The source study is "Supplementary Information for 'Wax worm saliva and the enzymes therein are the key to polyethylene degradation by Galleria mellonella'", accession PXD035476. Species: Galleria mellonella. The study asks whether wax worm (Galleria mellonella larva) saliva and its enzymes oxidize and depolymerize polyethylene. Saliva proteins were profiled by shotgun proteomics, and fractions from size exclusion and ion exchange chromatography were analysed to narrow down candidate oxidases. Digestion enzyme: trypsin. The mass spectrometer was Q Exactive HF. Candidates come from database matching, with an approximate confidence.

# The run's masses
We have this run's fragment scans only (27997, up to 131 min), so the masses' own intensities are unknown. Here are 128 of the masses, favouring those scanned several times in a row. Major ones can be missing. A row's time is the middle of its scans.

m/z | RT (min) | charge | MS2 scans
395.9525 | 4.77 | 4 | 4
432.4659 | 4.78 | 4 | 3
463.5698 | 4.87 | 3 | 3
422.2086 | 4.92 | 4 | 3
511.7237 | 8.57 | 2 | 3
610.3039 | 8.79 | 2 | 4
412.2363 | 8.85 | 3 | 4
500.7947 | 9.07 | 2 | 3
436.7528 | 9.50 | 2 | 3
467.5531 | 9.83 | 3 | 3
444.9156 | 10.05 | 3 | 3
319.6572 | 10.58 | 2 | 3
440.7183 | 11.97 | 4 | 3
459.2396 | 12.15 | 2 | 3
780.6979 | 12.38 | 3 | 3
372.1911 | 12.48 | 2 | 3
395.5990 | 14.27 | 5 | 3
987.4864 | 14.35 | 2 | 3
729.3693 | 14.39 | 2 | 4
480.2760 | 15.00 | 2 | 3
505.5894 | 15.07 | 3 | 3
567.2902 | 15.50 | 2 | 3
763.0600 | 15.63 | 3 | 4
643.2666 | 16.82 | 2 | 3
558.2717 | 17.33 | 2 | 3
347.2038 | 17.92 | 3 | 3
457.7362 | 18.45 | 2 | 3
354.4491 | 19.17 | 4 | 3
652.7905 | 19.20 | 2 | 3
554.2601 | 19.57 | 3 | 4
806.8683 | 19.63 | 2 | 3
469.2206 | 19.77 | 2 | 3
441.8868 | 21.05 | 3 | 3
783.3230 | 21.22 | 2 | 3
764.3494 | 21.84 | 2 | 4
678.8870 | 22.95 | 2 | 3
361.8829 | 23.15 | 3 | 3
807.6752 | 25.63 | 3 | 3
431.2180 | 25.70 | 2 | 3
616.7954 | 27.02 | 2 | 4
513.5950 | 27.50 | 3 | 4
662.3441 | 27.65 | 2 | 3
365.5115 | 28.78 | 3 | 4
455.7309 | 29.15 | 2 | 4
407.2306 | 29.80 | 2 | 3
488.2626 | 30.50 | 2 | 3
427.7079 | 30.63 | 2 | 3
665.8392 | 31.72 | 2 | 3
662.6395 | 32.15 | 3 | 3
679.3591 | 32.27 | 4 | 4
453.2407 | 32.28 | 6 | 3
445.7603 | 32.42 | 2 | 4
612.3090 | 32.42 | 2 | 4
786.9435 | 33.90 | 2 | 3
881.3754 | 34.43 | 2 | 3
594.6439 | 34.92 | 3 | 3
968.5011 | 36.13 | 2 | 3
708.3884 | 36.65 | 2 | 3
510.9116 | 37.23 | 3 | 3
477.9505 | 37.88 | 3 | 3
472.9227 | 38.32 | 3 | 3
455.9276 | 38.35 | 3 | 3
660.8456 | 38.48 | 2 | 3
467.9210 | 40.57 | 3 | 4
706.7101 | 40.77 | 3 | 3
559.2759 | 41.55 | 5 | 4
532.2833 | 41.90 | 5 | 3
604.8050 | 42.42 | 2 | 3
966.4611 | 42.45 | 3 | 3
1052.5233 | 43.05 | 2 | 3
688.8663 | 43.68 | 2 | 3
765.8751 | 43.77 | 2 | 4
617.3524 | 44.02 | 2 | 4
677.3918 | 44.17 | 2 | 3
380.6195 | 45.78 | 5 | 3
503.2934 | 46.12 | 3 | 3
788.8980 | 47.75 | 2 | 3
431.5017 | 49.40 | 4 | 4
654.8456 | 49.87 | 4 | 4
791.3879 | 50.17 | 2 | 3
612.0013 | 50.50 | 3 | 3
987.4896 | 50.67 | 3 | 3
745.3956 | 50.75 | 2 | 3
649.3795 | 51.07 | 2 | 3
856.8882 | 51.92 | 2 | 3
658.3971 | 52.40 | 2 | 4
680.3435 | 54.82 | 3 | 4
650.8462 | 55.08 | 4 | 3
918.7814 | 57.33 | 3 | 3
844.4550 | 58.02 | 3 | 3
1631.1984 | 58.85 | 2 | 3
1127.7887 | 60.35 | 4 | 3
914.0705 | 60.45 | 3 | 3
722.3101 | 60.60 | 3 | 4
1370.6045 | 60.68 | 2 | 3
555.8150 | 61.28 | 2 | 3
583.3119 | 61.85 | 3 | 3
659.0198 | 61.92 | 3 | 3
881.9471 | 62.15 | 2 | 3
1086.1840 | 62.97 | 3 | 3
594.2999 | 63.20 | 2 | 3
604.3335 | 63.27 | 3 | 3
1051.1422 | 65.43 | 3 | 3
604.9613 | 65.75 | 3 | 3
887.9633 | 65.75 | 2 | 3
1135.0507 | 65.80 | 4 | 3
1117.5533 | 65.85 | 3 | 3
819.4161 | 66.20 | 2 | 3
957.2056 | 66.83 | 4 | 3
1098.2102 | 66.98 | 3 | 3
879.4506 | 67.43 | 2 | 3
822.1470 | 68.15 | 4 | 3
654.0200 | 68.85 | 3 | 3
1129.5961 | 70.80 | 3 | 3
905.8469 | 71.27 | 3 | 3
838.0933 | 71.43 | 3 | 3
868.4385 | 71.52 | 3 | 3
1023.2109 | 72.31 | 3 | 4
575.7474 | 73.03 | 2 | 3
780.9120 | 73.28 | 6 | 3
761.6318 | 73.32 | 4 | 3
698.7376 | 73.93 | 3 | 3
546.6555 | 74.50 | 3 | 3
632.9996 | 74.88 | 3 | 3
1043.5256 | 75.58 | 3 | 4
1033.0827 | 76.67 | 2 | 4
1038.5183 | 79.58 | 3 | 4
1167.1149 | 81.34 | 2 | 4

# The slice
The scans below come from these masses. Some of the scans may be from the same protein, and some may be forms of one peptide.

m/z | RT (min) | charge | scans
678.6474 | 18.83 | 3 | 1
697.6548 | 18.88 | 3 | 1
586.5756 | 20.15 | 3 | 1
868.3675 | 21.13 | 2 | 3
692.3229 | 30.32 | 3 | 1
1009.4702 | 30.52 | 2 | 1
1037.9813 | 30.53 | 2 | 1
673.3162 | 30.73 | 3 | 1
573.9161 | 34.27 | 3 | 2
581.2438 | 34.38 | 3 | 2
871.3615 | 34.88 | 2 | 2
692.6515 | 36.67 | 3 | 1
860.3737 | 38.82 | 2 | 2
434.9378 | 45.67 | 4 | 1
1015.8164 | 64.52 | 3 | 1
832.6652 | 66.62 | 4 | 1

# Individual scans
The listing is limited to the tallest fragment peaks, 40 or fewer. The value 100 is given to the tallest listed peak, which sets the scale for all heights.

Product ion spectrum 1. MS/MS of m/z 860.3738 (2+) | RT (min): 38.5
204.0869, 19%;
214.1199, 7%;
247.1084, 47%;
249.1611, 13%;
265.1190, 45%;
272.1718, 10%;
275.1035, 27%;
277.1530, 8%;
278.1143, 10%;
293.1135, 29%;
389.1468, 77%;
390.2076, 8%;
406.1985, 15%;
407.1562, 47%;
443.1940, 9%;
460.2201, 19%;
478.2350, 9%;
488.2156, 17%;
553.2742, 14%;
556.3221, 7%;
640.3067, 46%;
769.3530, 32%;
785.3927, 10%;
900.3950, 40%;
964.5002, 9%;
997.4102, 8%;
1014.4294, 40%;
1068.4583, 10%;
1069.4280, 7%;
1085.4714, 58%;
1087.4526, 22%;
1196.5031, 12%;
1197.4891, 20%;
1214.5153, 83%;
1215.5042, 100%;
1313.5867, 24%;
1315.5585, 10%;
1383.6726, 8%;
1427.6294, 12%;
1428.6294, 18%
Best hit: EYNVEANMESYTNR (very high)
From: Arylphorin (LOC113516268, Q24995)
Matched peaks: 390.2076: y3 +TNR; 553.2742: y4 +Y; 640.3067: y5 +S; 769.3530: y6 +E; 900.3950: y7 +M; 1014.4294: y8 +N; 1085.4714: y9 +A; 1214.5153: y10 +E; 1313.5867: y11 +V; 1427.6294: y12 +N; 293.1135: b2 +EY; 407.1562: b3 +N; 997.4102: y8-NH3; 1068.4583: y9-NH3; 1196.5031: y10-H2O; 1197.4891: y10-NH3; 275.1035: b2-H2O; 389.1468: b3-H2O; 488.2156: b4-H2O; 265.1190: a2; 214.1199: internal NV; 278.1143: internal YN; 1428.6294: y12 M+1

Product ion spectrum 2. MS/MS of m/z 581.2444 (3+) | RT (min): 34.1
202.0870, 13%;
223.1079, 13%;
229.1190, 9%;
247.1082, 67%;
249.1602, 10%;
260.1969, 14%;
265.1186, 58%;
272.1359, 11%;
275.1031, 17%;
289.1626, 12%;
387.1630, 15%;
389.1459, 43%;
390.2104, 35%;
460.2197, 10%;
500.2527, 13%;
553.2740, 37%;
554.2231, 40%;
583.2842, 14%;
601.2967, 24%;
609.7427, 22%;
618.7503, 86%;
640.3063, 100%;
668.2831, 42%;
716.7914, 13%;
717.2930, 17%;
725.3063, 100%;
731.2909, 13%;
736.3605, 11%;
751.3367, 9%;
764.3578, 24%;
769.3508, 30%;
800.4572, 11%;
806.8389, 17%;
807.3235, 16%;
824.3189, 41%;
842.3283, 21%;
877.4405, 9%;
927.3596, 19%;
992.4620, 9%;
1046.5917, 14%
Best hit: not identified

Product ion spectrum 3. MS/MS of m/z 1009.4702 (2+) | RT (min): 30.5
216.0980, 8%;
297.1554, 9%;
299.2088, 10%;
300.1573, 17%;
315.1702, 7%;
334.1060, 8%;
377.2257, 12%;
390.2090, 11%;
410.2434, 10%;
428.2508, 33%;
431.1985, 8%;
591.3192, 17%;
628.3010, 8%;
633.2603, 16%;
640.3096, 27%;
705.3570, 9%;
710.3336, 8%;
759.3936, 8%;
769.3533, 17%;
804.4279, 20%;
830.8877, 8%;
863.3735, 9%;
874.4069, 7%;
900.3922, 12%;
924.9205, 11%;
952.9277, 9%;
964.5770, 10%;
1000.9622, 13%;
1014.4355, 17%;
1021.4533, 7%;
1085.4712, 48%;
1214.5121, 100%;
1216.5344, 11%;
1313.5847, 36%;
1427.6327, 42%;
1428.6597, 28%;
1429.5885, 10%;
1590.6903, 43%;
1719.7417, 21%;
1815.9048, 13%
Compared with scan 1, the neutral mass is about 298.19 Da heavier. Shared peaks include scan 1's y5, y6, y7, y8, y9, y10, y11 and y12. Shifted by that mass: scan 1's b2 to 591.3192 (b5 here), b3 to 705.3570 (b6 here).
Best hit: IGKEYNVEANMESYTNR (very high)
From: Arylphorin (LOC113516268, Q24995)
Matched peaks: 390.2090: y3 +TNR; 640.3096: y5 +SY; 769.3533: y6 +E; 900.3922: y7 +M; 1014.4355: y8 +N; 1085.4712: y9 +A; 1214.5121: y10 +E; 1313.5847: y11 +V; 1427.6327: y12 +N; 1590.6903: y13 +Y; 1719.7417: y14 +E; 952.9277: y16++ +GK; 299.2088: b3 +IGK; 428.2508: b4 +E; 591.3192: b5 +Y; 705.3570: b6 +N; 804.4279: b7 +V; 410.2434: b4-H2O; 1000.9622: p-NH3++; 216.0980: internal TN; 297.1554: internal GKE-H2O; 300.1573: internal VEA; 315.1702: internal GKE

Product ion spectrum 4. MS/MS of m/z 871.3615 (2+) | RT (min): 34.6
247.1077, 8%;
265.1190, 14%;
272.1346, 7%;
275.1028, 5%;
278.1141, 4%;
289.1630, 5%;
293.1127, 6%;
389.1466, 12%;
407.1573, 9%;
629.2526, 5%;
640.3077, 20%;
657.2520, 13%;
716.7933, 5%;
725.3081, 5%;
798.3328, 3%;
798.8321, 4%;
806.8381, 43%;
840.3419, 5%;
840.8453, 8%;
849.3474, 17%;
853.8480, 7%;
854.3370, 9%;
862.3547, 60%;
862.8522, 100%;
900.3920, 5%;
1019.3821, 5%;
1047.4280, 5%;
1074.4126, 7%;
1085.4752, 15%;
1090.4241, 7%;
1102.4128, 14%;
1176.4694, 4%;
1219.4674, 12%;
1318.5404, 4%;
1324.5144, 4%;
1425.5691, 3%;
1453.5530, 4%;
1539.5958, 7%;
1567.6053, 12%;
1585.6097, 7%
Against scan 1, this peptide measures about 21.98 Da heavier. The peaks in common include that scan's b2, b3, y5, y7 and y9.
Best hit: EYNVEANMESYTNR with a sodium ion in place of a proton (+21.982 Da) (unlocalised) (high)
From: Arylphorin (LOC113516268, Q24995)
Matched peaks: 289.1630: y2 +NR; 640.3077: y5 +SYT; 900.3920: y7 +ME; 1085.4752: y9 +AN; 725.3081: y12++ +NVE[+21.9819]; 806.8381: y13++ +Y; 293.1127: b2 +EY; 407.1573: b3 +N; 657.2520: b5 +VE[+21.9819]; 1102.4128: b9; 1453.5530: b12 +SYT; 1567.6053: b13 +N; 272.1346: y2-NH3; 1219.4674: y10-NH3; 1318.5404: y11-NH3; 716.7933: y12-NH3++; 798.3328: y13-NH3++; 275.1028: b2-H2O; 389.1466: b3-H2O; 265.1190: a2; 629.2526: a5; 1425.5691: a12; 862.3547: p-H2O++; 862.8522: p-NH3++; 278.1141: internal YN; 798.8321: y13-NH3++ M+1

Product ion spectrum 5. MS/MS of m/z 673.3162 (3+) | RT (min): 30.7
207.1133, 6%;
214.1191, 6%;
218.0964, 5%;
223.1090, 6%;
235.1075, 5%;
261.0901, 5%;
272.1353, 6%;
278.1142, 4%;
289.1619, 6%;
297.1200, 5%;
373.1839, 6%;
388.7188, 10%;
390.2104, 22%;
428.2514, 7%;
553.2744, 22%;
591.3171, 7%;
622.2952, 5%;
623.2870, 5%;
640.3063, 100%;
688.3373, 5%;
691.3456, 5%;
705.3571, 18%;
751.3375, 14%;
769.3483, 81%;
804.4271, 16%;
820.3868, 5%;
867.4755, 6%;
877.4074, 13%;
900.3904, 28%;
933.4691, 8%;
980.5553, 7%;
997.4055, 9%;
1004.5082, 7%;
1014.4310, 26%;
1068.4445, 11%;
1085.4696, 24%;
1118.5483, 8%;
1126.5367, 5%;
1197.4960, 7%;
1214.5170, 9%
Same neutral mass as scan 3, at another charge and at about the same time. Recurring here: that scan's b7, y3, y5, y6, y7, y8, y9 and y10.
Best hit: IGKEYNVEANMESYTNR (very high)
From: Arylphorin (LOC113516268, Q24995)
Matched peaks: 289.1619: y2 +NR; 390.2104: y3 +T; 553.2744: y4 +Y; 640.3063: y5 +S; 769.3483: y6 +E; 900.3904: y7 +M; 1014.4310: y8 +N; 1085.4696: y9 +A; 1214.5170: y10 +E; 428.2514: b4; 591.3171: b5 +Y; 705.3571: b6 +N; 804.4271: b7 +V; 933.4691: b8 +E; 1004.5082: b9 +A; 1118.5483: b10 +N; 272.1353: y2-NH3; 373.1839: y3-NH3; 622.2952: y5-H2O; 751.3375: y6-H2O; 997.4055: y8-NH3; 1068.4445: y9-NH3; 1197.4960: y10-NH3; 688.3373: b6-NH3; 214.1191: internal NV; 261.0901: internal ME; 278.1142: internal YN

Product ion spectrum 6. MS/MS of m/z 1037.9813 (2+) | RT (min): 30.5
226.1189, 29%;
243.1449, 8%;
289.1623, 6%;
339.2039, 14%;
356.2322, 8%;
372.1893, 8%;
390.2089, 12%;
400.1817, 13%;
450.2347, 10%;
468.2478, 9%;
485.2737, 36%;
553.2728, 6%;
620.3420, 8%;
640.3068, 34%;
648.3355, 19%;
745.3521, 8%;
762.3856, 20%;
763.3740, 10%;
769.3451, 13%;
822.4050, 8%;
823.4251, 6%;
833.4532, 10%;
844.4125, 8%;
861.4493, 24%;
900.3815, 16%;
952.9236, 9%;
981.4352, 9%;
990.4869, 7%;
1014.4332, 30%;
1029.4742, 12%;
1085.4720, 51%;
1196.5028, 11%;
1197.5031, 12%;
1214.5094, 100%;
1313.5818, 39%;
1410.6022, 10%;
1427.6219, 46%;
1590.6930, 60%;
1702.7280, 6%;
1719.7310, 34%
Compared with scan 5, the neutral mass is about 57.02 Da heavier. Shared peaks include that scan's y3, y4, y5, y6, y7, y8, y9 and y10. Shifted by that mass: scan 5's b4 to 485.2737, b5 to 648.3355, b6 to 762.3856, b7 to 861.4493, b8 to 990.4869.
Best hit: [+57.0215]-IGKEYNVEANMESYTNR (moderate); else IGK[+57.0215]EYNVEANMESYTNR (very low)
These differ only in where the modification sits.
From: Arylphorin (LOC113516268, Q24995), if the peptide is right
Matched peaks (first sequence): 289.1623: y2 +NR; 390.2089: y3 +T; 553.2728: y4 +Y; 640.3068: y5 +S; 769.3451: y6 +E; 900.3815: y7 +M; 1014.4332: y8 +N; 1085.4720: y9 +A; 1214.5094: y10 +E; 1313.5818: y11 +V; 1427.6219: y12 +N; 1590.6930: y13 +Y; 1719.7310: y14 +E; 952.9236: y16++ +GK; 356.2322: b3 +[+57.0215]-IGK; 485.2737: b4 +E; 648.3355: b5 +Y; 762.3856: b6 +N; 861.4493: b7 +V; 990.4869: b8 +E; 1196.5028: y10-H2O; 1197.5031: y10-NH3; 1410.6022: y12-NH3; 1702.7280: y14-NH3; 339.2039: b3-NH3; 468.2478: b4-NH3; 745.3521: b6-NH3; 844.4125: b7-NH3; 620.3420: a5; 833.4532: a7; 1029.4742: p-NH3++

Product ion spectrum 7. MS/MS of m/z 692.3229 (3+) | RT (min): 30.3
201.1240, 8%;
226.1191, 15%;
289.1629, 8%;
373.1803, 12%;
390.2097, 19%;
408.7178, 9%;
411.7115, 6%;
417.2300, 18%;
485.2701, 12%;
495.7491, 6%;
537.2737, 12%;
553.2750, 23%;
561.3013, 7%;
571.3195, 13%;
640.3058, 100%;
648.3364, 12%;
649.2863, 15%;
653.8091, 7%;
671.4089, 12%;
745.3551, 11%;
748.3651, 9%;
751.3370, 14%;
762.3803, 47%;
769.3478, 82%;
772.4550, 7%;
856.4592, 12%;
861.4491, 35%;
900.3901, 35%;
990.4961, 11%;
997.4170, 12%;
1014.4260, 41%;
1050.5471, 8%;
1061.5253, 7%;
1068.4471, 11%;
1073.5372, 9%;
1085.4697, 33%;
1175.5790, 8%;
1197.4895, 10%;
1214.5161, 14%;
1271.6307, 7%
Best hit: [+57.0215]-IGKEYNVEANMESYTNR (very low); else IGK[+57.0215]EYNVEANMESYTNR (very low); else IGKE[+57.0215]YNVEANMESYTNR (very low)
These differ only in where the modification sits.
From: Arylphorin (LOC113516268, Q24995), if the peptide is right
Matched peaks (first sequence): 289.1629: y2 +NR; 390.2097: y3 +T; 553.2750: y4 +Y; 640.3058: y5 +S; 769.3478: y6 +E; 900.3901: y7 +M; 1014.4260: y8 +N; 1085.4697: y9 +A; 1214.5161: y10 +E; 485.2701: b4; 648.3364: b5 +Y; 762.3803: b6 +N; 861.4491: b7 +V; 990.4961: b8 +E; 495.7491: b8++; 1061.5253: b9 +A; 1175.5790: b10 +N; 653.8091: b11++ +M; 373.1803: y3-NH3; 751.3370: y6-H2O; 1068.4471: y9-NH3; 1197.4895: y10-NH3; 745.3551: b6-NH3

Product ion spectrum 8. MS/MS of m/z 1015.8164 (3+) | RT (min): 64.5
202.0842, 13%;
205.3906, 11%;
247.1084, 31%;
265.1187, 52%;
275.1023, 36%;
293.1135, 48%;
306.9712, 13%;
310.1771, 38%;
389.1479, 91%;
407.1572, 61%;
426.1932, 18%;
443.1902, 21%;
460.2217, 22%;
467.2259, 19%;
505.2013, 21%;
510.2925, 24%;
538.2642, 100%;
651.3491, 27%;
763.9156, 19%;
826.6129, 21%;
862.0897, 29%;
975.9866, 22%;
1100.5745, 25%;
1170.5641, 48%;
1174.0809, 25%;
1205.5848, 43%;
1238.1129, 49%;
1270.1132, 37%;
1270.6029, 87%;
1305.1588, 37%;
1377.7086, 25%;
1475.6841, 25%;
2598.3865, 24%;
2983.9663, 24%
Best hit: EYNVEANM[+15.9949]ESYTNREVVTEFLSLYK as its M+1 isotope (high)
From: Arylphorin (LOC113516268, Q24995)
Matched peaks: 310.1771: y2 +YK; 510.2925: y4 +SL; 1205.5848: y20++; 1270.1132: y21++ +E; 293.1135: b2 +EY; 407.1572: b3 +N; 1238.1129: y21-CH4SO++; 275.1023: b2-H2O; 389.1479: b3-H2O; 265.1187: a2

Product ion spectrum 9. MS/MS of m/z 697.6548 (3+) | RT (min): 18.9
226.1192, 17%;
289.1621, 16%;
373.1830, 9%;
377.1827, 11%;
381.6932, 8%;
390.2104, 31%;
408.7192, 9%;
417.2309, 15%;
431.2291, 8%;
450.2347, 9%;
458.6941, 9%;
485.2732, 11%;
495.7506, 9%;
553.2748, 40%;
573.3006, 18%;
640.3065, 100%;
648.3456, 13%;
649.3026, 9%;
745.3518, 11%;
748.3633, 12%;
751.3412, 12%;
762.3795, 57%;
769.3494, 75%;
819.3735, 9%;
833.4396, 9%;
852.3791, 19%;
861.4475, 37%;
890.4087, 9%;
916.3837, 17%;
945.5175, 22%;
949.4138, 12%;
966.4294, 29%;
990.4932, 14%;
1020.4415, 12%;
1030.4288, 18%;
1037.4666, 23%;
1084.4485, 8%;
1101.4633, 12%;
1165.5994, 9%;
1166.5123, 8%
Best hit: [+57.0215]-IGKEYNVEANM[+15.9949]ESYTNR (low); else IGK[+57.0215]EYNVEANM[+15.9949]ESYTNR (very low); else IGKE[+57.0215]YNVEANM[+15.9949]ESYTNR (very low)
These differ only in where the modification sits.
From: Arylphorin (LOC113516268, Q24995), if the peptide is right
Matched peaks (first sequence): 289.1621: y2 +NR; 390.2104: y3 +T; 553.2748: y4 +Y; 640.3065: y5 +S; 769.3494: y6 +E; 916.3837: y7 +M[+15.9949]; 458.6941: y7++; 1030.4288: y8 +N; 1101.4633: y9 +A; 485.2732: b4; 762.3795: b6 +YN; 381.6932: b6++; 861.4475: b7 +V; 431.2291: b7++; 990.4932: b8 +E; 495.7506: b8++; 373.1830: y3-NH3; 751.3412: y6-H2O; 966.4294: y8-CH4SO; 1037.4666: y9-CH4SO; 1084.4485: y9-NH3; 1166.5123: y10-CH4SO; 745.3518: b6-NH3; 377.1827: internal YNV

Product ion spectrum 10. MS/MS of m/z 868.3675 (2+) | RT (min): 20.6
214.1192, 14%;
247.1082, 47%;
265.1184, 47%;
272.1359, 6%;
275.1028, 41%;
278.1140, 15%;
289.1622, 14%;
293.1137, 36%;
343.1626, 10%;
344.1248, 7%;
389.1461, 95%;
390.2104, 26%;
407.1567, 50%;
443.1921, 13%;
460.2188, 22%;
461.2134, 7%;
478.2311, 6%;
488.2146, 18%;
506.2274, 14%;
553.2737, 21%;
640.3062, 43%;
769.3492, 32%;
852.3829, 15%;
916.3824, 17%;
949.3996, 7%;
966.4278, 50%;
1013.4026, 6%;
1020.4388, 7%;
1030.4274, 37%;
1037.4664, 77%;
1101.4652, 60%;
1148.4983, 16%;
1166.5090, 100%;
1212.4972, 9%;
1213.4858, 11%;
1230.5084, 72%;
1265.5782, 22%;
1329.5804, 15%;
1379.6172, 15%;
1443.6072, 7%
Against scan 1, this peptide measures about 15.99 Da heavier. Recurring here: that scan's b2, b3, y3, y4, y5 and y6. Moved by the same mass: scan 1's y7 to 916.3824, y8 to 1030.4274, y9 to 1101.4652, y10 to 1230.5084, y11 to 1329.5804.
Best hit: EYNVEANM[+15.9949]ESYTNR (very high)
From: Arylphorin (LOC113516268, Q24995)
Matched peaks: 289.1622: y2 +NR; 390.2104: y3 +T; 553.2737: y4 +Y; 640.3062: y5 +S; 769.3492: y6 +E; 916.3824: y7 +M[+15.9949]; 1030.4274: y8 +N; 1101.4652: y9 +A; 1230.5084: y10 +E; 1329.5804: y11 +V; 1443.6072: y12 +N; 293.1137: b2 +EY; 407.1567: b3 +N; 506.2274: b4 +V; 272.1359: y2-NH3; 852.3829: y7-CH4SO; 966.4278: y8-CH4SO; 1013.4026: y8-NH3; 1037.4664: y9-CH4SO; 1166.5090: y10-CH4SO; 1212.4972: y10-H2O; 1213.4858: y10-NH3; 1265.5782: y11-CH4SO; 1379.6172: y12-CH4SO; 275.1028: b2-H2O; 389.1461: b3-H2O; 488.2146: b4-H2O; 265.1184: a2; 478.2311: a4; 214.1192: internal NV; 278.1140: internal YN; 343.1626: internal NVE

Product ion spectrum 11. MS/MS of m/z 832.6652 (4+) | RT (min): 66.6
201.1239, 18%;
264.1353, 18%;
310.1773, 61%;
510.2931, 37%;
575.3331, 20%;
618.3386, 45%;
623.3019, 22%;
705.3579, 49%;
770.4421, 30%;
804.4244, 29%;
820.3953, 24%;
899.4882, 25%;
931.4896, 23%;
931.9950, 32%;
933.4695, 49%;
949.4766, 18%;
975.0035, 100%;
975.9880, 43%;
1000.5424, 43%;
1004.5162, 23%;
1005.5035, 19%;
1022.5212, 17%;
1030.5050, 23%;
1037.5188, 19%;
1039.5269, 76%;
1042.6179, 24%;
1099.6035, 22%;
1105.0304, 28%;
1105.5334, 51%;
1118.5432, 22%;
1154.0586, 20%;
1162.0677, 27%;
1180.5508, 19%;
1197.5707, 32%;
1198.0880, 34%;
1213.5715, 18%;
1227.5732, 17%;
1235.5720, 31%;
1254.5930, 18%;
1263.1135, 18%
Best hit: IGKEYNVEANMESYTNREVVTEFLSLYK as its M+1 isotope (very high)
From: Arylphorin (LOC113516268, Q24995)
Matched peaks: 310.1773: y2 +YK; 510.2931: y4 +SL; 770.4421: y6 +FL; 899.4882: y7 +E; 1000.5424: y8 +T; 1099.6035: y9 +V; 931.4896: y15++; 975.0035: y16++ +S; 1039.5269: y17++ +E; 1162.0677: y19++ +NM; 705.3579: b6; 804.4244: b7 +V; 933.4695: b8 +E; 1004.5162: b9 +A; 1118.5432: b10 +N; 201.1239: internal VT; 931.9950: y15++ M+1

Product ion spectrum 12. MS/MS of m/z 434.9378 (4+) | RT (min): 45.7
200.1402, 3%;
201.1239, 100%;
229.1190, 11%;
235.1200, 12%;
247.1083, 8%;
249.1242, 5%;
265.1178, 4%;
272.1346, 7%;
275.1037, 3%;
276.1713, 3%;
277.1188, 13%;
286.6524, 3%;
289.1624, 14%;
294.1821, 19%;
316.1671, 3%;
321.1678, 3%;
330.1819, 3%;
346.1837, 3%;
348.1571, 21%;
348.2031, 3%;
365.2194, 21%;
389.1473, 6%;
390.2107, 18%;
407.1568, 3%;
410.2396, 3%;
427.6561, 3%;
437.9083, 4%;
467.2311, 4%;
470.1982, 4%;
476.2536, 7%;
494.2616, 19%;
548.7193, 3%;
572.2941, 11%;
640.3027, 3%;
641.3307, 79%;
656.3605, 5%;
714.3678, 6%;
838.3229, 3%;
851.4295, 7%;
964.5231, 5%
Best hit: EYNVEANM[+15.9949]ESYTNR as its M+1 isotope (high)
From: Arylphorin (LOC113516268, Q24995)
Matched peaks: 289.1624: y2 +NR; 390.2107: y3 +T; 640.3027: y5 +SY; 407.1568: b3 +EYN; 272.1346: y2-NH3; 275.1037: b2-H2O; 389.1473: b3-H2O; 265.1178: a2

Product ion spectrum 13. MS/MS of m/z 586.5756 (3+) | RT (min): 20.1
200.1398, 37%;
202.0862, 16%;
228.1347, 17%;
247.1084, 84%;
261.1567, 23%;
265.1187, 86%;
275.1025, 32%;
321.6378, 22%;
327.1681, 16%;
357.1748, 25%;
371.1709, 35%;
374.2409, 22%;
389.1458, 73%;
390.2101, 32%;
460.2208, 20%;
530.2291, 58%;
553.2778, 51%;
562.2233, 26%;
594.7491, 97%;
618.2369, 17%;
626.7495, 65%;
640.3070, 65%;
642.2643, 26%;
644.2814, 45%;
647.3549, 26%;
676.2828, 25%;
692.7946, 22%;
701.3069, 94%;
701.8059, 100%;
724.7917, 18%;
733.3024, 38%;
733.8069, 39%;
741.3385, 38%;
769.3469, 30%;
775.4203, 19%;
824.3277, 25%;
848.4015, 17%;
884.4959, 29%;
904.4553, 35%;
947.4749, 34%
Compared with scan 10, the neutral mass is about 21.98 Da heavier. Recurring here: that scan's y3, y4 and y5.
Best hit: EYNVEANM[+15.9949]ESYTNR + a sodium ion in place of a proton (+21.982 Da) (site open) (high)
From: Arylphorin (LOC113516268, Q24995)
Matched peaks: 390.2101: y3 +TNR; 553.2778: y4 +Y; 640.3070: y5 +S; 562.2233: y9++; 626.7495: y10++ +E; 676.2828: y11++ +V; 733.3024: y12++ +N; 530.2291: y9-CH4SO++; 594.7491: y10-CH4SO++; 644.2814: y11-CH4SO++; 701.3069: y12-CH4SO++; 724.7917: y12-NH3++; 275.1025: b2-H2O; 389.1458: b3-H2O; 618.2369: b5-NH3; 265.1187: a2; 701.8059: y12-CH4SO++ M+1; 733.8069: y12++ M+1

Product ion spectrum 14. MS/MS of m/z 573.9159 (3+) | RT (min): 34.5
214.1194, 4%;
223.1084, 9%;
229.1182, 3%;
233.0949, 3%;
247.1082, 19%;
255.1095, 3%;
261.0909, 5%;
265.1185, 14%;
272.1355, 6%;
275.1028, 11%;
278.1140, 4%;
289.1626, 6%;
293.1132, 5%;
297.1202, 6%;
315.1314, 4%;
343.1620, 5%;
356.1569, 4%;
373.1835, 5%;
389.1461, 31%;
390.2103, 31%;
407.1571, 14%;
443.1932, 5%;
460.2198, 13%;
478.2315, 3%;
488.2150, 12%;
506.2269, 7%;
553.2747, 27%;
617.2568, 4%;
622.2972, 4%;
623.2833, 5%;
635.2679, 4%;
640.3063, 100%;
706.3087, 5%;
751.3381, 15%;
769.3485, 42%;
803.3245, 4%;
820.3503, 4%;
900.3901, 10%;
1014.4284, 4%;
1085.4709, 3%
The same neutral mass as scan 1, in a different charge state, but 4 min earlier. Shared peaks include that scan's b3, y3, y4, y5, y6, y7, y8 and y9.
Best hit: EYNVEANMESYTNR (very high)
From: Arylphorin (LOC113516268, Q24995)
Matched peaks: 289.1626: y2 +NR; 390.2103: y3 +T; 553.2747: y4 +Y; 640.3063: y5 +S; 769.3485: y6 +E; 900.3901: y7 +M; 1014.4284: y8 +N; 1085.4709: y9 +A; 293.1132: b2 +EY; 407.1571: b3 +N; 506.2269: b4 +V; 635.2679: b5 +E; 706.3087: b6 +A; 820.3503: b7 +N; 272.1355: y2-NH3; 373.1835: y3-NH3; 622.2972: y5-H2O; 623.2833: y5-NH3; 751.3381: y6-H2O; 275.1028: b2-H2O; 389.1461: b3-H2O; 488.2150: b4-H2O; 617.2568: b5-H2O; 803.3245: b7-NH3; 265.1185: a2; 478.2315: a4; 214.1194: internal NV; 229.1182: internal VE; 233.0949: internal ME-CO; 261.0909: internal ME; 278.1140: internal YN; 297.1202: internal EAN-H2O; 315.1314: internal EAN; 343.1620: internal NVE

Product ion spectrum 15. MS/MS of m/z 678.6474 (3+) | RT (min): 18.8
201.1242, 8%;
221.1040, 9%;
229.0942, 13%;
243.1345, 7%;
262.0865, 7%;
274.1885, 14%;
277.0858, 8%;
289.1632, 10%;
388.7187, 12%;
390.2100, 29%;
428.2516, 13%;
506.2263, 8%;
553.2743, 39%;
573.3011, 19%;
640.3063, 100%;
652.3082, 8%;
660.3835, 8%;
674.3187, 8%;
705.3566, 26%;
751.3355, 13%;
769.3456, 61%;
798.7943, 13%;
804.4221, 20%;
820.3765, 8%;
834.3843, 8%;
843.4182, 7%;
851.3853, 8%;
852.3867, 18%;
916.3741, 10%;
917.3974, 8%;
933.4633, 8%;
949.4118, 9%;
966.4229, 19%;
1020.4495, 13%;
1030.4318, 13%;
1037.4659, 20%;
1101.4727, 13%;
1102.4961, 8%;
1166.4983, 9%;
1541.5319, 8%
Relative to scan 5, this peptide measures about 15.99 Da heavier. Shared peaks include that scan's b6, b7, b8, y2, y3, y4, y5 and y6. Shifted by that mass: scan 5's y7 to 916.3741, y8 to 1030.4318, y9 to 1101.4727.
Best hit: IGKEYNVEANM[+15.9949]ESYTNR (very high)
From: Arylphorin (LOC113516268, Q24995)
Matched peaks: 289.1632: y2 +NR; 390.2100: y3 +T; 553.2743: y4 +Y; 640.3063: y5 +S; 769.3456: y6 +E; 916.3741: y7 +M[+15.9949]; 1030.4318: y8 +N; 1101.4727: y9 +A; 428.2516: b4; 705.3566: b6 +YN; 804.4221: b7 +V; 933.4633: b8 +E; 751.3355: y6-H2O; 852.3867: y7-CH4SO; 966.4229: y8-CH4SO; 1037.4659: y9-CH4SO; 573.3011: b5-H2O; 262.0865: internal NM[+15.9949]; 277.0858: internal M[+15.9949]E; 506.2263: internal EYNV

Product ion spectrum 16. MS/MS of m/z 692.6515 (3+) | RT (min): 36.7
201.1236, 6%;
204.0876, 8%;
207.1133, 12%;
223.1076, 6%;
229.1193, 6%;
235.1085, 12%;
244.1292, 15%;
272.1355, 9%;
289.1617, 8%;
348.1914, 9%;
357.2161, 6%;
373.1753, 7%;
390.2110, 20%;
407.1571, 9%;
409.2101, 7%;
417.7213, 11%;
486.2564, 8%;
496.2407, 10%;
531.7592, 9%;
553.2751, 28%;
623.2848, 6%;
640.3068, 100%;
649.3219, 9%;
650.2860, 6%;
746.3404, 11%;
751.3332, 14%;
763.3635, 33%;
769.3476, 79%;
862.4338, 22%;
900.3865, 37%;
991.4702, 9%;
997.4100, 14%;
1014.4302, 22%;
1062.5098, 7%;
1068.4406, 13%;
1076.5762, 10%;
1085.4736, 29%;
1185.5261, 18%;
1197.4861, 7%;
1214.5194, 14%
Compared with scan 5, this peptide measures about 58.01 Da heavier. The peaks in common include scan 5's y3, y4, y5, y6, y7, y8, y9 and y10. Moved by the same mass: that scan's b4 to 486.2564, b5 to 649.3219, b6 to 763.3635, b7 to 862.4338, b8 to 991.4702.
Best hit: IGK[+58.0055]EYNVEANMESYTNR (low)
From: Arylphorin (LOC113516268, Q24995), if the peptide is right
Matched peaks: 289.1617: y2 +NR; 390.2110: y3 +T; 553.2751: y4 +Y; 640.3068: y5 +S; 769.3476: y6 +E; 900.3865: y7 +M; 1014.4302: y8 +N; 1085.4736: y9 +A; 1214.5194: y10 +E; 357.2161: b3 +IGK[+58.0055]; 486.2564: b4 +E; 649.3219: b5 +Y; 763.3635: b6 +N; 862.4338: b7 +V; 991.4702: b8 +E; 496.2407: b8++; 1062.5098: b9 +A; 531.7592: b9++; 272.1355: y2-NH3; 623.2848: y5-NH3; 751.3332: y6-H2O; 997.4100: y8-NH3; 1068.4406: y9-NH3; 1197.4861: y10-NH3; 746.3404: b6-NH3; 373.1753: b6-H2O++; 201.1236: internal VE-CO; 229.1193: internal VE; 244.1292: internal GK[+58.0055]; 407.1571: internal EYN

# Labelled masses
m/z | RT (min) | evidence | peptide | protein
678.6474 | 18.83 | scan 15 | IGKEYNVEANM[+15.9949]ESYTNR | LOC113516268
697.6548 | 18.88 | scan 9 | [+57.0215]-IGKEYNVEANM[+15.9949]ESYTNR (only a guess) | LOC113516268, if the peptide is right
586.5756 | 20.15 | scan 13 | EYNVEANM[+15.9949]ESYTNR with a sodium ion in place of a proton (+21.982 Da) (unlocalised) | LOC113516268
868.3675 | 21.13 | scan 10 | EYNVEANM[+15.9949]ESYTNR | LOC113516268
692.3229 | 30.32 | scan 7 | [+57.0215]-IGKEYNVEANMESYTNR (only a guess) | LOC113516268, if the peptide is right
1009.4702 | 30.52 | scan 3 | IGKEYNVEANMESYTNR | LOC113516268
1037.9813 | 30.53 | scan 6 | [+57.0215]-IGKEYNVEANMESYTNR (uncertain) | LOC113516268, if the peptide is right
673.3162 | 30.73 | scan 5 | IGKEYNVEANMESYTNR | LOC113516268
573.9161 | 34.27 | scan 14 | EYNVEANMESYTNR | LOC113516268
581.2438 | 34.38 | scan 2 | unassigned | -
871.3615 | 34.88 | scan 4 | EYNVEANMESYTNR, carrying a sodium ion in place of a proton (+21.982 Da) at an undetermined site | LOC113516268
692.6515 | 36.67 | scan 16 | IGK[+58.0055]EYNVEANMESYTNR (uncertain) | LOC113516268, if the peptide is right
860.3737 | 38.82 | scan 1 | EYNVEANMESYTNR | LOC113516268
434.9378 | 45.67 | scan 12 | EYNVEANM[+15.9949]ESYTNR as its M+1 isotope | LOC113516268
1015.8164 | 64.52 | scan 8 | EYNVEANM[+15.9949]ESYTNREVVTEFLSLYK as its M+1 isotope | LOC113516268
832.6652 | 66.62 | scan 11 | IGKEYNVEANMESYTNREVVTEFLSLYK as its M+1 isotope | LOC113516268

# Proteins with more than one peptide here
- Scans 1, 3, 4, 5, 8, 10, 11, 12, 13, 14 and 15: 4 peptides of Arylphorin (LOC113516268, Q24995). These scans cover residues 60-87 of its 702 residues. Scans 6, 7, 9 and 16 may belong here too.